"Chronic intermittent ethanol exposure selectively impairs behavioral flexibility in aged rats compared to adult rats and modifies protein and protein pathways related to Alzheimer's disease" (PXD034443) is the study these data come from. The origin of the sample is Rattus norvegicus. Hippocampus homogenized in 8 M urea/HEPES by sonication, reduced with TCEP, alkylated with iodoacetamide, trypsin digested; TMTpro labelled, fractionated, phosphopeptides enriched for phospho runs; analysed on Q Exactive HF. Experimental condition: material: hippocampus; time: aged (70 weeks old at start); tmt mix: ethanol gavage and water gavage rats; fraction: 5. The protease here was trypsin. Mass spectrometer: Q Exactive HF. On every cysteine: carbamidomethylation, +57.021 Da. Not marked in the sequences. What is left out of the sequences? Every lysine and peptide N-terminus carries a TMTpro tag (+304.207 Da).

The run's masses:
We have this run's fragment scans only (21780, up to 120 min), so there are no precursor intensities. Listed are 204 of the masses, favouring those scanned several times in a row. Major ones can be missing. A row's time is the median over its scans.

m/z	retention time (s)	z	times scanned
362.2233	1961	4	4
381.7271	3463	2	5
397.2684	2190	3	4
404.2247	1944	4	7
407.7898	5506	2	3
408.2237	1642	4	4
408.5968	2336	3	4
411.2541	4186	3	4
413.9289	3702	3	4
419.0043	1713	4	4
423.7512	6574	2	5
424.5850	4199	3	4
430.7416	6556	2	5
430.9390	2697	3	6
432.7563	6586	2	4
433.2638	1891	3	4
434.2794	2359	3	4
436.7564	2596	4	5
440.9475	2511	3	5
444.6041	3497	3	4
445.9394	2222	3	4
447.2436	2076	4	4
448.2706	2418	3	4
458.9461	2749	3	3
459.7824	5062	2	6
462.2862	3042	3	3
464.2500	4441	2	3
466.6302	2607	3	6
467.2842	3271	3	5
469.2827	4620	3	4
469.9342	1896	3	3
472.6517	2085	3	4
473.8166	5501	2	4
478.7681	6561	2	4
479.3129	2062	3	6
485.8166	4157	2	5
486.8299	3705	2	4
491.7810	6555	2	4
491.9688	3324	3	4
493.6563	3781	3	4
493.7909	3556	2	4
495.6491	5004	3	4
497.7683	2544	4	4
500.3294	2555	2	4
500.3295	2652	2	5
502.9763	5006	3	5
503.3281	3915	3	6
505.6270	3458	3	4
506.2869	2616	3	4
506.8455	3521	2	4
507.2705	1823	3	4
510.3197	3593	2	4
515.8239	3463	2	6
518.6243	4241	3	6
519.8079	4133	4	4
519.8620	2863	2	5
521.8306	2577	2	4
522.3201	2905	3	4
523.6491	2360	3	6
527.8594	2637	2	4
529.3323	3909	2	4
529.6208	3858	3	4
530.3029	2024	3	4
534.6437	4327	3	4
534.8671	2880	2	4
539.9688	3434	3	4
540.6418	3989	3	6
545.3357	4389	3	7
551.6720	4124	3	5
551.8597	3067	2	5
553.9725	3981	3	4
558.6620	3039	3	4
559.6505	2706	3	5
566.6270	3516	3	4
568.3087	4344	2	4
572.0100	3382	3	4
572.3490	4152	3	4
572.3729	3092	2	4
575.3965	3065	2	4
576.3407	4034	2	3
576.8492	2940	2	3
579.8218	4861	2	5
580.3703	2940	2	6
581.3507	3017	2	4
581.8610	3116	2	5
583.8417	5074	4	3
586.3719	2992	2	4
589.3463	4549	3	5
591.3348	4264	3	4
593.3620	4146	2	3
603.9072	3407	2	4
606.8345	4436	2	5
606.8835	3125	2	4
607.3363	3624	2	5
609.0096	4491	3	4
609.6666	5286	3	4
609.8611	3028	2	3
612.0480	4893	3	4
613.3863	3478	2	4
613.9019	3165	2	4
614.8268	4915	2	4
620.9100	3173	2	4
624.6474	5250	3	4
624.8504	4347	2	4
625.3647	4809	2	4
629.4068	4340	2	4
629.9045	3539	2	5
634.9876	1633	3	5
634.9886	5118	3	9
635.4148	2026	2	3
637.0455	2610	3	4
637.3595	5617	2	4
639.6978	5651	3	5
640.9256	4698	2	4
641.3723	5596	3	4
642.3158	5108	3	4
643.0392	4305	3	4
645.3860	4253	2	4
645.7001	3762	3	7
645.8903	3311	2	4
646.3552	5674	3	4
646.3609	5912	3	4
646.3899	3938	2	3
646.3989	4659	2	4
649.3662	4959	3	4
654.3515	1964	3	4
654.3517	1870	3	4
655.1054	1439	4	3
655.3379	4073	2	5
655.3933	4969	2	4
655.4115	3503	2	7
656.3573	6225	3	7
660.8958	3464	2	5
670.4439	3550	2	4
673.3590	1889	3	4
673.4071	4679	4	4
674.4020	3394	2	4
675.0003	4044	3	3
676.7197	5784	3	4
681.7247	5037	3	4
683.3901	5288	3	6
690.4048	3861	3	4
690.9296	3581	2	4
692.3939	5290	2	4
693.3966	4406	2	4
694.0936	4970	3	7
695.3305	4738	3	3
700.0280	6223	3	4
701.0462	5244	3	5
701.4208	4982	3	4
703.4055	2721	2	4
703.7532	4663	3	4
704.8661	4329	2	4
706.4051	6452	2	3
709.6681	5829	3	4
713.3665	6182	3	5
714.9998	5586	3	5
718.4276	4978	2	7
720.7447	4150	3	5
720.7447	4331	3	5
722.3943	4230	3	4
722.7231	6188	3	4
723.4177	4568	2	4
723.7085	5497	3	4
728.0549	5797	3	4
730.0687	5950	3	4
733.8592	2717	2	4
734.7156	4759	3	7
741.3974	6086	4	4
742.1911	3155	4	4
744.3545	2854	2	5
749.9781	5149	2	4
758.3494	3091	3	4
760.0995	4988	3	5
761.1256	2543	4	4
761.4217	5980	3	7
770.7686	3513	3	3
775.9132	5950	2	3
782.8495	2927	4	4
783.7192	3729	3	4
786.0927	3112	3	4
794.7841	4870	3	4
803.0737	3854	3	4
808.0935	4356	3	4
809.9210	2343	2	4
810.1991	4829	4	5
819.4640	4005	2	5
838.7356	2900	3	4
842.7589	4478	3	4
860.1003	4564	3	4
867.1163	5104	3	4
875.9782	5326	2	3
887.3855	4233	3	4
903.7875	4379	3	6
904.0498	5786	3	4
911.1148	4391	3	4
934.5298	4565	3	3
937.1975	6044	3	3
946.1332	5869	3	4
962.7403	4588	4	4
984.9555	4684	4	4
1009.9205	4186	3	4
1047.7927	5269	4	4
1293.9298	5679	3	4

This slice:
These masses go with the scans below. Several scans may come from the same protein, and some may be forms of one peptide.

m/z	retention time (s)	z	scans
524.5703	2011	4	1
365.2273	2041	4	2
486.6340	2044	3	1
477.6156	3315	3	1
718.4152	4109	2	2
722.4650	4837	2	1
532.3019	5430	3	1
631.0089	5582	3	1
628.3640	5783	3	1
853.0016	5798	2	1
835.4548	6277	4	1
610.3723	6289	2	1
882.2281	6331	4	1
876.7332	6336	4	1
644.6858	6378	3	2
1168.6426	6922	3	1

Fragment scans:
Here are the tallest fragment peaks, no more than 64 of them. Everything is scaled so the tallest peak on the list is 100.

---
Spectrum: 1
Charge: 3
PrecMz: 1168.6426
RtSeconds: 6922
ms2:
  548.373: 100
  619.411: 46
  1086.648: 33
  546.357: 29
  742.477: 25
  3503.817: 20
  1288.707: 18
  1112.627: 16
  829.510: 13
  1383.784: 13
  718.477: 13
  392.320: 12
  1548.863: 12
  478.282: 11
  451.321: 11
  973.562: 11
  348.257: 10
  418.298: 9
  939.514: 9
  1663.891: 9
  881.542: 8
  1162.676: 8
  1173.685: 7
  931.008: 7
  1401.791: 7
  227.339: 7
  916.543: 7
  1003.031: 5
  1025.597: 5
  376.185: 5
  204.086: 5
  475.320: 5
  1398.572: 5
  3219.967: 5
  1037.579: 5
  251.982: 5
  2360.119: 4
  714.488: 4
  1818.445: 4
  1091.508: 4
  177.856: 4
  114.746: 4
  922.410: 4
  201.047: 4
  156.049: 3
Ranking:
* LGAPVSSGLSDLFDLTSGVGTLSGSYVAPK 0.99
Protein: AP-1 complex subunit beta-1 (Ap1b1, P52303)
Fragment ions: 376.185 is int DLF; 418.298 is b1; 451.321 is y1; 475.320 is b2; 546.357 is b3; 548.373 is y2; 619.411 is y3; 714.488 is a5; 718.477 is y4; 742.477 is b5; 829.510 is b6; 881.542 is y5; 916.543 is b7; 973.562 is b8; 1025.597 is y7; 1086.648 is b9; 1112.627 is y8; 1173.685 is b10; 1288.707 is b11; 1383.784 is y11; 1401.791 is b12; 1548.863 is b13; 1663.891 is b14

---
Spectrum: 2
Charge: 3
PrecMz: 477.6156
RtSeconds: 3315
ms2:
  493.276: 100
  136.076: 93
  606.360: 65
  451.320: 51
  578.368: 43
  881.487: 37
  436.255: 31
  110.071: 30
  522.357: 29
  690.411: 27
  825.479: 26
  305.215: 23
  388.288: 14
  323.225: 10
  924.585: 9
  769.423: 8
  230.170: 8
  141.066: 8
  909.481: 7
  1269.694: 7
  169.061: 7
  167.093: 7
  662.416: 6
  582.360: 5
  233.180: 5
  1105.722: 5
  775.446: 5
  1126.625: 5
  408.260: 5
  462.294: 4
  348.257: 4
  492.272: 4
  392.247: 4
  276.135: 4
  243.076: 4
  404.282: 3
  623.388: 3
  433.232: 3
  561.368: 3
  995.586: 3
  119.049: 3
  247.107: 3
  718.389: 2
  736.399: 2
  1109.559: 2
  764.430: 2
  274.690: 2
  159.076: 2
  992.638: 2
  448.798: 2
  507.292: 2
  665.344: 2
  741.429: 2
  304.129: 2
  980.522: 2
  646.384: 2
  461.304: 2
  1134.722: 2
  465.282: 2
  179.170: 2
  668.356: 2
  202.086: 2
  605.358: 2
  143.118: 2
Ranking:
* MGIYT[Dehydrated]GAK 0.85
Protein: ATP-dependent 6-phosphofructokinase, platelet type (Pfkp, P47860)
Fragment ions: 136.076 is immonium Y; 141.066 is int T[Dehydrated]G; 247.107 is int YT[Dehydrated]; 304.129 is int YT[Dehydrated]G; 305.215 is cleaved tag; 408.260 is a1; 436.255 is b1; 451.320 is y1; 465.282 is a2; 493.276 is b2; 522.357 is y2; 561.368 is y3-H2O; 578.368 is a3; 606.360 is b3; 662.416 is y4; 741.429 is a4; 769.423 is b4; 825.479 is y5; 881.487 is a6; 909.481 is b6; 980.522 is b7; 995.586 is y7

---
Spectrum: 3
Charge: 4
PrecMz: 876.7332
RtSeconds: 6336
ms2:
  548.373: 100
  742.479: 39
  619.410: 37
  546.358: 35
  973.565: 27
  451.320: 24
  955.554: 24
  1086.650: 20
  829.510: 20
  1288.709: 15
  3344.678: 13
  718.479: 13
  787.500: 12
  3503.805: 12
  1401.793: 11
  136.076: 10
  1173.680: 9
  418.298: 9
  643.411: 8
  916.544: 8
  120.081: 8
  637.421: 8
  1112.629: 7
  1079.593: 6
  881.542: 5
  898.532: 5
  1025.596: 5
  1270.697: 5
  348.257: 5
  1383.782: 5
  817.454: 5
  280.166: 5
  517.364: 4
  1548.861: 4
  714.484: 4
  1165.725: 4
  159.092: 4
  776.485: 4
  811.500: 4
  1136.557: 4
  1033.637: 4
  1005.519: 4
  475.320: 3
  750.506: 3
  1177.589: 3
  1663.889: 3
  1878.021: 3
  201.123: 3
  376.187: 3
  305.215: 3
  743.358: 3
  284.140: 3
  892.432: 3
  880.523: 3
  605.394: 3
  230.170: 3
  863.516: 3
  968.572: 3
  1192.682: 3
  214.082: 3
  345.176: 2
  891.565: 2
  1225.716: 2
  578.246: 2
The same neutral mass as scan 1, at another charge, but 10 min earlier. Shared peaks include scan 1's y1, y2, y3, y4, y5, y7, y8 and y11.
Ranking:
* LGAPVSSGLSDLFDLTSGVGTLSGSYVAPK 0.99
Protein: AP-1 complex subunit beta-1 (Ap1b1, P52303)
Fragment ions: 120.081 is immonium F; 136.076 is immonium Y; 201.123 is int LS; 305.215 is cleaved tag; 345.176 is int SSGL; 376.187 is int DLF; 418.298 is b1; 451.320 is y1; 475.320 is b2; 546.358 is b3; 548.373 is y2; 619.410 is y3; 643.411 is b4; 714.484 is a5; 718.479 is y4; 742.479 is b5; 811.500 is b6-H2O; 829.510 is b6; 881.542 is y5; 898.532 is b7-H2O; 916.544 is b7; 955.554 is b8-H2O; 968.572 is y6; 973.565 is b8; 1025.596 is y7; 1086.650 is b9; 1112.629 is y8; 1173.680 is b10; 1225.716 is y9; 1270.697 is b11-H2O; 1288.709 is b11; 1383.782 is y11; 1401.793 is b12; 1548.861 is b13; 1663.889 is b14; 1878.021 is b16

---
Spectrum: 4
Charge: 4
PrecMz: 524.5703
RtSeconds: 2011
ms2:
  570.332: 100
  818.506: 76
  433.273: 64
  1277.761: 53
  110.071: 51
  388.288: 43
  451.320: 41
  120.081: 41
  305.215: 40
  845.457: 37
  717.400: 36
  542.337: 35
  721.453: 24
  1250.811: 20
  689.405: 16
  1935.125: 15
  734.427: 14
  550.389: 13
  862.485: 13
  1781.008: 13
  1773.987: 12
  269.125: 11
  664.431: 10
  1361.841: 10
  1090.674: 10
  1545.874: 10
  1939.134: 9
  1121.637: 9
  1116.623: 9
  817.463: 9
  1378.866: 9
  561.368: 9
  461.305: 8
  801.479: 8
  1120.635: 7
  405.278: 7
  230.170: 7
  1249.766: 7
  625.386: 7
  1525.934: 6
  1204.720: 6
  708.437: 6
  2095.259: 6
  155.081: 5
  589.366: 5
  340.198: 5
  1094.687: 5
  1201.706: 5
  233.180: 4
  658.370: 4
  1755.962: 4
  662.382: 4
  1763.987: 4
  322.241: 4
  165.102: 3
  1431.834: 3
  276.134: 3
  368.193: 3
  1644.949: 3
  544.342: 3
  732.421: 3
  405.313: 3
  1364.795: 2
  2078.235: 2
Ranking:
* QHFQKPGNVK 0.99
Protein: MICOS complex subunit (Apoo, M0R7V3)
Fragment ions: 110.071 is immonium H; 120.081 is immonium F; 155.081 is int PG; 269.125 is int PGN; 276.134 is int FQ; 305.215 is cleaved tag; 368.193 is int PGNV; 405.278 is a1; 433.273 is b1; 451.320 is y1; 542.337 is a2; 550.389 is y2; 561.368 is int QK; 570.332 is b2; 664.431 is y3; 689.405 is a3; 708.437 is int FQK; 717.400 is b3; 721.453 is y4; 801.479 is y5-NH3; 817.463 is a4; 818.506 is y5; 845.457 is b4; 1249.766 is a5; 1250.811 is y6; 1277.761 is b5; 1361.841 is y7-NH3; 1378.866 is y7; 1431.834 is b7; 1525.934 is y8; 1545.874 is b8; 1644.949 is b9; 2095.259 is p

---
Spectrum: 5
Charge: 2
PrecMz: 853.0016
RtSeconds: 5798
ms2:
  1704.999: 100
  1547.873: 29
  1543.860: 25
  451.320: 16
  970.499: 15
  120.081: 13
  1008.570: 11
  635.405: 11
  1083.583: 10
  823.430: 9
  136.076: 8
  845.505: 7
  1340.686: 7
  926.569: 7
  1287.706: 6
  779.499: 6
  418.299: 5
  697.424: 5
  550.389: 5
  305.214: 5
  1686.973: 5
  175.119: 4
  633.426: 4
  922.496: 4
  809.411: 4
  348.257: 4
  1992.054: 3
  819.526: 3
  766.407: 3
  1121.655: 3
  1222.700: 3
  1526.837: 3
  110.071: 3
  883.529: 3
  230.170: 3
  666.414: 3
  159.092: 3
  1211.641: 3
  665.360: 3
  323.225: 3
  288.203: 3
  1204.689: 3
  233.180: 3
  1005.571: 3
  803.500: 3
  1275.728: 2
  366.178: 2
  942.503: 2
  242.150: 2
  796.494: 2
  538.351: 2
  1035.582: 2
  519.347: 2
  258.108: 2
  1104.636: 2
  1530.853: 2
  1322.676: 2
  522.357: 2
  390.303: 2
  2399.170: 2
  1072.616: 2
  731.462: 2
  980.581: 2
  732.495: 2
Ranking:
* LTNGIW[Oxidation]VLAELR 0.40
Protein: AP-1 complex subunit beta-1 (Ap1b1, P52303), if the peptide is right
Fragment ions: 159.092 is immonium W; 175.119 is y1; 288.203 is y2; 305.214 is cleaved tag; 390.303 is a1; 418.299 is b1; 519.347 is b2; 803.500 is b5; 1005.571 is b6; 1072.616 is y9; 1104.636 is b7; 1287.706 is y11; 1704.999 is p

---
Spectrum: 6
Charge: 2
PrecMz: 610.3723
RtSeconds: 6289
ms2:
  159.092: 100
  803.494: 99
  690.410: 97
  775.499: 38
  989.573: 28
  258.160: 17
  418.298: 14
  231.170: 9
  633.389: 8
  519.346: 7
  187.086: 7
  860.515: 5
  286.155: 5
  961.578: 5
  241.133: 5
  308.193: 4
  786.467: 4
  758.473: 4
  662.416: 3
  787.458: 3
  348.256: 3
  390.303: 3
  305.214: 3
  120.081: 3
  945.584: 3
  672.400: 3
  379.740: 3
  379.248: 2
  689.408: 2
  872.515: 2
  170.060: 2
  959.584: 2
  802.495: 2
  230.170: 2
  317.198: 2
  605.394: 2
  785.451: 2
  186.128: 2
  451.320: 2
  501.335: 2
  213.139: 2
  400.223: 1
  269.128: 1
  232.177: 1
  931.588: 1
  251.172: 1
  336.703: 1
Ranking:
* LTNGIWVL 0.99
Protein: AP-1 complex subunit beta-1 (Ap1b1, P52303)
Fragment ions: 159.092 is immonium W; 231.170 is y2; 258.160 is int WV-CO; 286.155 is int WV; 305.214 is cleaved tag; 390.303 is a1; 418.298 is b1; 501.335 is b2-H2O; 519.346 is b2; 605.394 is a3; 633.389 is b3; 662.416 is a4; 672.400 is b4-H2O; 690.410 is b4; 775.499 is a5; 786.467 is b5-NH3; 803.494 is b5; 961.578 is a6; 989.573 is b6

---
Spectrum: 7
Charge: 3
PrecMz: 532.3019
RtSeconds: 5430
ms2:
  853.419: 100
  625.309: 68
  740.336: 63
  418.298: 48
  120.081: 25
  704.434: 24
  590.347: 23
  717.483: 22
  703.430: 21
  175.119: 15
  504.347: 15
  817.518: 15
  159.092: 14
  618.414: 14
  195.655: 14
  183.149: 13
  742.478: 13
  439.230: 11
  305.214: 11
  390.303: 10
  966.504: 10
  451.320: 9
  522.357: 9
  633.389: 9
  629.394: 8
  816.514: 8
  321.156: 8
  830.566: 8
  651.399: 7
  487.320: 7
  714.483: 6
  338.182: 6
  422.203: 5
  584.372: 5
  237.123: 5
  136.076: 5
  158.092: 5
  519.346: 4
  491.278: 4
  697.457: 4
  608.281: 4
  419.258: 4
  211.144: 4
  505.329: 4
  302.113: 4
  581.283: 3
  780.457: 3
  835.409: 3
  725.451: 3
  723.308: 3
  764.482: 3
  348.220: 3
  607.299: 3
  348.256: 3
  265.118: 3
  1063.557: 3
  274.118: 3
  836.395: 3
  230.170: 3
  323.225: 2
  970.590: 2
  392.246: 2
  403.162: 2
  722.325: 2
Ranking:
* INPLLDWTYR 0.99
Protein: FAD synthase (rCG_62600, A6J6F7)
Fragment ions: 136.076 is immonium Y; 158.092 is y1-NH3; 159.092 is immonium W; 175.119 is y1; 183.149 is int PL-CO; 211.144 is int PL; 237.123 is int TY-CO; 265.118 is int TY; 274.118 is int DW-CO; 302.113 is int DW; 305.214 is cleaved tag; 321.156 is y2-NH3; 338.182 is y2; 390.303 is a1; 403.162 is int DWT; 418.298 is b1; 422.203 is y3-NH3; 439.230 is y3; 504.347 is a2; 607.299 is y4-H2O; 608.281 is y4-NH3; 625.309 is y4; 629.394 is b3; 714.483 is a4; 722.325 is y5-H2O; 723.308 is y5-NH3; 725.451 is b4-NH3; 740.336 is y5; 742.478 is b4; 835.409 is y6-H2O; 836.395 is y6-NH3; 853.419 is y6; 966.504 is y7; 970.590 is b6; 1063.557 is y8

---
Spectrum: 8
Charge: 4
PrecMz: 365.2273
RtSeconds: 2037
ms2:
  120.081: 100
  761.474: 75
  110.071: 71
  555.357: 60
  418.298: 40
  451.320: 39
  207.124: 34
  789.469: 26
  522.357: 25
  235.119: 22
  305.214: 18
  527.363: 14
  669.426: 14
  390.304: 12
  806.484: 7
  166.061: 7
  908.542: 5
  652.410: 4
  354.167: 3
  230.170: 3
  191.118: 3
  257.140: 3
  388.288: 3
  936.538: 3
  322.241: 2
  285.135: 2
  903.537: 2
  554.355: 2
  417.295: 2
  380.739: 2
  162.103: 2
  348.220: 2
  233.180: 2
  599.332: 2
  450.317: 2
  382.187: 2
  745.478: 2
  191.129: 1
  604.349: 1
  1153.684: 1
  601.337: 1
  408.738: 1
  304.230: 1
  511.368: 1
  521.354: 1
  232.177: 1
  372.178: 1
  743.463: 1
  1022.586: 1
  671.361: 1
Ranking:
* LHPHFAK 0.99
Protein: Hexokinase-2 (Hk2, P27881)
Fragment ions: 110.071 is immonium H; 120.081 is immonium F; 207.124 is int HP-CO; 235.119 is int HP; 257.140 is int HF-CO; 285.135 is int HF; 305.214 is cleaved tag; 372.178 is int HPH; 382.187 is int PHF; 390.304 is a1; 418.298 is b1; 451.320 is y1; 522.357 is y2; 527.363 is a2; 555.357 is b2; 652.410 is b3; 669.426 is y3; 761.474 is a4; 789.469 is b4; 806.484 is y4; 903.537 is y5; 908.542 is a5; 936.538 is b5

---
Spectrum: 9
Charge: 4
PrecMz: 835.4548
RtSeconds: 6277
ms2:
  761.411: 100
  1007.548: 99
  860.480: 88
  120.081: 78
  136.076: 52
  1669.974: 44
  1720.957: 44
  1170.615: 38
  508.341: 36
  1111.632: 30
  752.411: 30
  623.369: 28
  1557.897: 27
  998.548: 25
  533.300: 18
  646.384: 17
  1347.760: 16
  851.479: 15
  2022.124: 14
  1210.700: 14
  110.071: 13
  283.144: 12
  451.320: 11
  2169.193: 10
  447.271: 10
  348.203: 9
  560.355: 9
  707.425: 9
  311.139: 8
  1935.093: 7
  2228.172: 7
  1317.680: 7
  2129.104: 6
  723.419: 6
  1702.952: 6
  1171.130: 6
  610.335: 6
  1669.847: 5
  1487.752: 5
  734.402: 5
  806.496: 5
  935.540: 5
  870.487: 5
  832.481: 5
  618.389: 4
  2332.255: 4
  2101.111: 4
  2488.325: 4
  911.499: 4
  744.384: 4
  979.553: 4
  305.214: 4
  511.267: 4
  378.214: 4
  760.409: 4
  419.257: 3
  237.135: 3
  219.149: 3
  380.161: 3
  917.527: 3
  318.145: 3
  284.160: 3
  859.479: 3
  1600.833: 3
Ranking:
* NNIDVFYFSTLYPLHVLFVEDGK 0.99
Protein: AP-1 complex subunit beta-1 (Ap1b1, P52303)
Fragment ions: 110.071 is immonium H; 120.081 is immonium F; 136.076 is immonium Y; 237.135 is int HV; 283.144 is int FY-CO; 305.214 is cleaved tag; 311.139 is int FY; 348.203 is int PLH; 419.257 is b1; 447.271 is int PLHV; 451.320 is y1; 508.341 is y2; 511.267 is int YPLH; 533.300 is b2; 560.355 is int PLHVL; 618.389 is a3; 623.369 is y3; 646.384 is b3; 707.425 is int PLHVLF; 734.402 is y4-H2O; 744.384 is b4-NH3; 752.411 is y4; 761.411 is b4; 832.481 is a5; 851.479 is y5; 860.480 is b5; 917.527 is y13^2+; 979.553 is a6; 998.548 is y6; 1007.548 is b6; 1111.632 is y7; 1170.615 is b7; 1171.130 is b17^2+; 1210.700 is y8; 1317.680 is b8; 1347.760 is y9; 1487.752 is b10-H2O; 1557.897 is y11; 1600.833 is b11-H2O; 1702.952 is y12-H2O; 1720.957 is y12; 1935.093 is y14; 2022.124 is y15; 2101.111 is a15; 2129.104 is b15; 2169.193 is y16; 2228.172 is b16; 2332.255 is y17; 2488.325 is b18

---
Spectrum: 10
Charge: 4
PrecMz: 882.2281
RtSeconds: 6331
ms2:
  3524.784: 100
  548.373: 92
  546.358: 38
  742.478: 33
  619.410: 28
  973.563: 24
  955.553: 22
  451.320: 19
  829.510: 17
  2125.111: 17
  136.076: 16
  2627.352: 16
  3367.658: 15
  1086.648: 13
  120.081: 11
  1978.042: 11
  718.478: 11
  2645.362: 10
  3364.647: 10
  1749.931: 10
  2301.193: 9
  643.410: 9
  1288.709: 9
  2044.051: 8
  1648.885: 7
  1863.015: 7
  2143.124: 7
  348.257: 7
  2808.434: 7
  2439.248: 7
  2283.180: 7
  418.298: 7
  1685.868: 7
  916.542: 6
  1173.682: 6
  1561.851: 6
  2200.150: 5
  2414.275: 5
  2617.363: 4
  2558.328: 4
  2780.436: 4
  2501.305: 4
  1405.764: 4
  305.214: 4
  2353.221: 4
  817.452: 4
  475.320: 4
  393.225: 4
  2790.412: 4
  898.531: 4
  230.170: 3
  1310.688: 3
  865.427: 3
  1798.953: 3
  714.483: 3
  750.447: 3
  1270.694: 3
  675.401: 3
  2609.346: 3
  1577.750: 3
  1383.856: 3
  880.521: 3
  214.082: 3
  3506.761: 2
Ranking: no reliable match

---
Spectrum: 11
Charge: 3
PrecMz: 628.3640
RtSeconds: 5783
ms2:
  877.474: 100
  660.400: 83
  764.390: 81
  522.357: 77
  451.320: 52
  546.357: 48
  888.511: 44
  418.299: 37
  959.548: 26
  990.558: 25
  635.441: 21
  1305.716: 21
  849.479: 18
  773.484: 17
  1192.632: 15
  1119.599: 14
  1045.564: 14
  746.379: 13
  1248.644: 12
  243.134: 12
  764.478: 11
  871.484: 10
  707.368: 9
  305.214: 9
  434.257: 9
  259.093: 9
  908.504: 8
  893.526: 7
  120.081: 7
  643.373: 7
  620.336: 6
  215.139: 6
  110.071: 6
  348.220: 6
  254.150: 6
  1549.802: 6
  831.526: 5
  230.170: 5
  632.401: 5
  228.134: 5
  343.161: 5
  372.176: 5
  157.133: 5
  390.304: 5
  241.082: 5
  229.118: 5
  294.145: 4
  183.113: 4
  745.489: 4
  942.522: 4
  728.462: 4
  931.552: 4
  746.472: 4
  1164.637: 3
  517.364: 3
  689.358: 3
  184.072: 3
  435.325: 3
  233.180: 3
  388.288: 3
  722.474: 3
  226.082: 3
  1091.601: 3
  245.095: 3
Ranking:
* EWSGLLEELAK 0.99
Protein: ATP-dependent 6-phosphofructokinase, platelet type (Pfkp, P47860)
Fragment ions: 215.139 is int LE-CO; 241.082 is int EE-H2O; 243.134 is int LE; 259.093 is int EE; 305.214 is cleaved tag; 372.176 is int LEE; 434.257 is b1; 451.320 is y1; 522.357 is y2; 620.336 is b2; 635.441 is y3; 689.358 is b3-H2O; 707.368 is b3; 746.379 is b4-H2O; 746.472 is y4-H2O; 764.390 is b4; 764.478 is y4; 849.479 is a5; 877.474 is b5; 893.526 is y5; 990.558 is b6; 1091.601 is a7; 1119.599 is b7; 1248.644 is b8

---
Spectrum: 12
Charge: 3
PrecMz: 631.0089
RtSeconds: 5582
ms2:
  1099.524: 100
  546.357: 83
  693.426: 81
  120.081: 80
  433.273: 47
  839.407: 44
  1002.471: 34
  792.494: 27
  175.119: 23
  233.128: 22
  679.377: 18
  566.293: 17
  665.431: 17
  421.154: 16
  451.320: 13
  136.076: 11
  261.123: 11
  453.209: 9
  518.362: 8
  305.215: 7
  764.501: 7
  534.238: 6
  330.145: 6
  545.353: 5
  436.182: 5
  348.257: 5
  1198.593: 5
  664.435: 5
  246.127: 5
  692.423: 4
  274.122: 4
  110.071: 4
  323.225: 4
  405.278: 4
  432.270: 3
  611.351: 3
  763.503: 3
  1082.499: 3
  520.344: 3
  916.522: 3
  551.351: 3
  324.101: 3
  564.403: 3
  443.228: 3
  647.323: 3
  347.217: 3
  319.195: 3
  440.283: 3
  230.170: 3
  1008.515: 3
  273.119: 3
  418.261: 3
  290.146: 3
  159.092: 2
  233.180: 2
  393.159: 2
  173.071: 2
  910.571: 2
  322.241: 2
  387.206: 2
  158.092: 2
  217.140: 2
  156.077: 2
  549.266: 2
Ranking:
* QLFVPYCILYDR 0.99
Protein: FAD synthase (rCG_62600, A6J6F7)
Fragment ions: 120.081 is immonium F; 136.076 is immonium Y; 158.092 is y1-NH3; 175.119 is y1; 233.128 is int PY-CO; 246.127 is int CI-CO; 261.123 is int PY; 273.119 is y2-NH3; 274.122 is int CI; 290.146 is y2; 305.215 is cleaved tag; 324.101 is int YC; 387.206 is int CIL; 405.278 is a1; 421.154 is int PYC; 433.273 is b1; 436.182 is y3-NH3; 453.209 is y3; 518.362 is a2; 534.238 is int PYCI; 546.357 is b2; 549.266 is y4-NH3; 566.293 is y4; 647.323 is int PYCIL; 665.431 is a3; 679.377 is y5; 693.426 is b3; 764.501 is a4; 792.494 is b4; 839.407 is y6; 1002.471 is y7; 1082.499 is y8-NH3; 1099.524 is y8; 1198.593 is y9

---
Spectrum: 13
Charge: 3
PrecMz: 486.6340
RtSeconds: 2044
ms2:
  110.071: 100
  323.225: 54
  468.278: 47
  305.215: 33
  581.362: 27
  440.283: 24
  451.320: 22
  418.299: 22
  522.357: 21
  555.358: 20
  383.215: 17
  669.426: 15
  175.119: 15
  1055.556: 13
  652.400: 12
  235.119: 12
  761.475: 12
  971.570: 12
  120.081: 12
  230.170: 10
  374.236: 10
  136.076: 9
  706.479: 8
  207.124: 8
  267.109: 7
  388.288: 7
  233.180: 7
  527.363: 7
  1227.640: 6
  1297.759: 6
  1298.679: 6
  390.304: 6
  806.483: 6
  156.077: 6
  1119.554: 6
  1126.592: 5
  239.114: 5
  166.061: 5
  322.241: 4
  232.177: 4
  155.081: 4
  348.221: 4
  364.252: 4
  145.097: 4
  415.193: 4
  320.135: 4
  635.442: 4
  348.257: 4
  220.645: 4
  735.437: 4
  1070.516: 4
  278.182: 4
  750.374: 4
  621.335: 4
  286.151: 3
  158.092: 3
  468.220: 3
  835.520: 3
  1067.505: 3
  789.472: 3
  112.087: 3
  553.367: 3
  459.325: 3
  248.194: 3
The same neutral mass as scan 8, in a different charge state and at about the same time. The peaks in common include scan 8's b1, b2, b4, y1, y2, y3 and y4.
Ranking:
* LHPHFAK 0.99
Protein: Hexokinase-2 (Hk2, P27881)
Fragment ions: 110.071 is immonium H; 120.081 is immonium F; 278.182 is b2^2+; 305.215 is cleaved tag; 390.304 is a1; 418.299 is b1; 451.320 is y1; 522.357 is y2; 527.363 is a2; 555.358 is b2; 669.426 is y3; 761.475 is a4; 789.472 is b4; 806.483 is y4

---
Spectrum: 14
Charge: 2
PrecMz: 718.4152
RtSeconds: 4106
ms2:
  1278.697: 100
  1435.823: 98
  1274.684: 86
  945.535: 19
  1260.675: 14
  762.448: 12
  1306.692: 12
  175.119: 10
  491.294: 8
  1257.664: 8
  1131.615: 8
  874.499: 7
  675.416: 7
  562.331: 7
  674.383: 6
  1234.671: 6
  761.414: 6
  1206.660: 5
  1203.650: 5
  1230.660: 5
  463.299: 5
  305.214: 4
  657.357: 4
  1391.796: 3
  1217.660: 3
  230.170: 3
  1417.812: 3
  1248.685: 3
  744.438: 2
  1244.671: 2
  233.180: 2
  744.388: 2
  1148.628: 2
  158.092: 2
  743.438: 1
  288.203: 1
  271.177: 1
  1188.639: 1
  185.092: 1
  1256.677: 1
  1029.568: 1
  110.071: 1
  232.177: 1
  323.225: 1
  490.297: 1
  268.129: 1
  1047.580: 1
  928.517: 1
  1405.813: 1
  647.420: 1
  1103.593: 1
Ranking:
* WALSPSTTLR 0.99
Protein: Protein-arginine deiminase type-2 (Padi2, P20717)
Fragment ions: 158.092 is y1-NH3; 175.119 is y1; 271.177 is y2-NH3; 288.203 is y2; 305.214 is cleaved tag; 463.299 is a1; 490.297 is y4; 491.294 is b1; 562.331 is b2; 647.420 is a3; 657.357 is y6-NH3; 674.383 is y6; 675.416 is b3; 744.388 is y7-NH3; 744.438 is b4-H2O; 761.414 is y7; 762.448 is b4; 874.499 is y8; 928.517 is b6-H2O; 945.535 is y9; 1029.568 is b7-H2O; 1047.580 is b7; 1148.628 is b8; 1435.823 is p

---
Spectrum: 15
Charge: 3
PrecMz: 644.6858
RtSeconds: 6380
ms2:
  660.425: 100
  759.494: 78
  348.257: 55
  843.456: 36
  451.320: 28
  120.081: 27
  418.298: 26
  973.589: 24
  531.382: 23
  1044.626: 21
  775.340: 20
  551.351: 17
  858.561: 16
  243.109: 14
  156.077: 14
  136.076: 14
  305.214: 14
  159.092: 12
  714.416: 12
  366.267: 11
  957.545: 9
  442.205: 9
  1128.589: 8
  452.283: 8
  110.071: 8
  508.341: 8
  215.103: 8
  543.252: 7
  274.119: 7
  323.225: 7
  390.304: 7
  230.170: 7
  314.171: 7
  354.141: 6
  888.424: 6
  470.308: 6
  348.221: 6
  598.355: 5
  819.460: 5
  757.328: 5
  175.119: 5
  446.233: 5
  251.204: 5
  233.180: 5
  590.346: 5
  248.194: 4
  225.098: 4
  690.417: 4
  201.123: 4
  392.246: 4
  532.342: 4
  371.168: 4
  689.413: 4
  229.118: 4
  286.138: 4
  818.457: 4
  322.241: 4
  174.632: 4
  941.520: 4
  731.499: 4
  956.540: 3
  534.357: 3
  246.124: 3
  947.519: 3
Ranking:
* IIEVVDAIMTTAQSH 0.99
Protein: ATP-dependent 6-phosphofructokinase, platelet type (Pfkp, P47860)
Fragment ions: 110.071 is immonium H; 156.077 is y1; 201.123 is int EV-CO; 215.103 is int VD; 225.098 is y2-H2O; 229.118 is int EV; 243.109 is y2; 286.138 is int VDA; 305.214 is cleaved tag; 314.171 is int VVD; 354.141 is y3-NH3; 371.168 is y3; 390.304 is a1; 418.298 is b1; 442.205 is y4; 531.382 is b2; 543.252 is y5; 660.425 is b3; 731.499 is a4; 757.328 is y7-H2O; 759.494 is b4; 775.340 is y7; 858.561 is b5; 888.424 is y8; 973.589 is b6; 1044.626 is b7

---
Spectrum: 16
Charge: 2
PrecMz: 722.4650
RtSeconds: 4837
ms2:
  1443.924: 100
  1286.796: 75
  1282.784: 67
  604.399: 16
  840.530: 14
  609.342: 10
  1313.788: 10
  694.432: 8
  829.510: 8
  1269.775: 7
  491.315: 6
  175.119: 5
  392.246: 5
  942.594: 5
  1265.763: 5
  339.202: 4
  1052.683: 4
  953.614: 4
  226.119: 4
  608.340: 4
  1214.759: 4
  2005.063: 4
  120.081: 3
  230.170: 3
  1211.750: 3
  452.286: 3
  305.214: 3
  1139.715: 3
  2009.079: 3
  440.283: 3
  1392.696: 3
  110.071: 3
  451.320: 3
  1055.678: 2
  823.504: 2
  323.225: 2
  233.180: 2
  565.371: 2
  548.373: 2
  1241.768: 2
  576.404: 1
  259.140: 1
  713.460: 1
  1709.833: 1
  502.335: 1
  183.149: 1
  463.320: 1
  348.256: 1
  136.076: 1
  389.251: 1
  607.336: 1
Ranking:
* SVIPQIIITR 0.99
Protein: Uncharacterized protein (Spata33, A6IZW5)
Fragment ions: 175.119 is y1; 259.140 is y2-NH3; 305.214 is cleaved tag; 389.251 is y3; 392.246 is b1; 463.320 is a2; 491.315 is b2; 502.335 is y4; 576.404 is a3; 604.399 is b3; 713.460 is p-H2O^2+; 823.504 is y7-NH3; 829.510 is b5; 840.530 is y7; 942.594 is b6; 953.614 is y8; 1052.683 is y9; 1055.678 is b7; 1443.924 is p

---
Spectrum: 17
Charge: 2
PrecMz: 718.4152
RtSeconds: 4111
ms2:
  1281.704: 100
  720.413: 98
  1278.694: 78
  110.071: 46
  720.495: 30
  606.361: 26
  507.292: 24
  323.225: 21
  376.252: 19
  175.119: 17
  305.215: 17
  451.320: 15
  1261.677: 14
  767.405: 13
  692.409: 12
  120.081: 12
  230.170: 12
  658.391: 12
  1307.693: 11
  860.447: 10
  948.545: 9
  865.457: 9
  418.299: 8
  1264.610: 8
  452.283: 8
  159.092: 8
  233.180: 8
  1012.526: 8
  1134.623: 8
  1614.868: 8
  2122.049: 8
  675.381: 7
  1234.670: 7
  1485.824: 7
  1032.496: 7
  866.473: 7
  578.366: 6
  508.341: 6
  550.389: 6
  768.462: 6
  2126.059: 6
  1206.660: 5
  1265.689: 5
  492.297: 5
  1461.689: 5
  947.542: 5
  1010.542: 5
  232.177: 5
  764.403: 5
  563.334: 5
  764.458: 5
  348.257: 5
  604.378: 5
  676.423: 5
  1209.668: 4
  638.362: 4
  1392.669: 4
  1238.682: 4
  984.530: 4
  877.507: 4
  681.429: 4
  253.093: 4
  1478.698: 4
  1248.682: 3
Ranking:
* WALSPSTTLR 0.60
Protein: Protein-arginine deiminase type-2 (Padi2, P20717), if the peptide is right
Fragment ions: 159.092 is immonium W; 175.119 is y1; 305.215 is cleaved tag

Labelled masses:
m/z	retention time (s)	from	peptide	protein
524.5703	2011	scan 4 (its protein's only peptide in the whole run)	QHFQKPGNVK	Apoo (rests on one peptide)
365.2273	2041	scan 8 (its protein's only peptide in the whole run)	LHPHFAK	Hk2 (rests on one peptide)
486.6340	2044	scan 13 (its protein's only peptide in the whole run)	LHPHFAK	Hk2 (rests on one peptide)
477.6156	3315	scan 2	MGIYT[Dehydrated]GAK	Pfkp
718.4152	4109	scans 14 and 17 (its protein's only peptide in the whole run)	WALSPSTTLR	Padi2 (rests on one peptide)
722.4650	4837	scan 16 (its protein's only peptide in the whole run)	SVIPQIIITR	Spata33 (rests on one peptide)
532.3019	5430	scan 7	INPLLDWTYR	FAD synthase (A6J6F7)
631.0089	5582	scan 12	QLFVPYCILYDR	FAD synthase (A6J6F7)
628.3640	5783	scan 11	EWSGLLEELAK	Pfkp
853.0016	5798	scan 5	LTNGIW[Oxidation]VLAELR (only a guess)	Ap1b1, if the peptide is right
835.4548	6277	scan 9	NNIDVFYFSTLYPLHVLFVEDGK	Ap1b1
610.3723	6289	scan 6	LTNGIWVL	Ap1b1
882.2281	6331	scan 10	unknown	-
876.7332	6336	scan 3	LGAPVSSGLSDLFDLTSGVGTLSGSYVAPK	Ap1b1
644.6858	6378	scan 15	IIEVVDAIMTTAQSH	Pfkp
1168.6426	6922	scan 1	LGAPVSSGLSDLFDLTSGVGTLSGSYVAPK	Ap1b1

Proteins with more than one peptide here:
- Scans 1, 3, 6 and 9: 3 peptides of AP-1 complex subunit beta-1 (Ap1b1, P52303). These scans cover residues 694-723, 821-843 and 905-912 of its 949 residues. Scan 5 may belong here too.
- Scans 2, 11 and 15: 3 peptides of ATP-dependent 6-phosphofructokinase, platelet type (Pfkp, P47860). These scans cover residues 49-56, 140-150 and 194-208 of its 788 residues.
- Scans 7 and 12: 2 peptides of FAD synthase (rCG_62600, A6J6F7). These scans cover residues 417-426 and 434-445 of its 552 residues.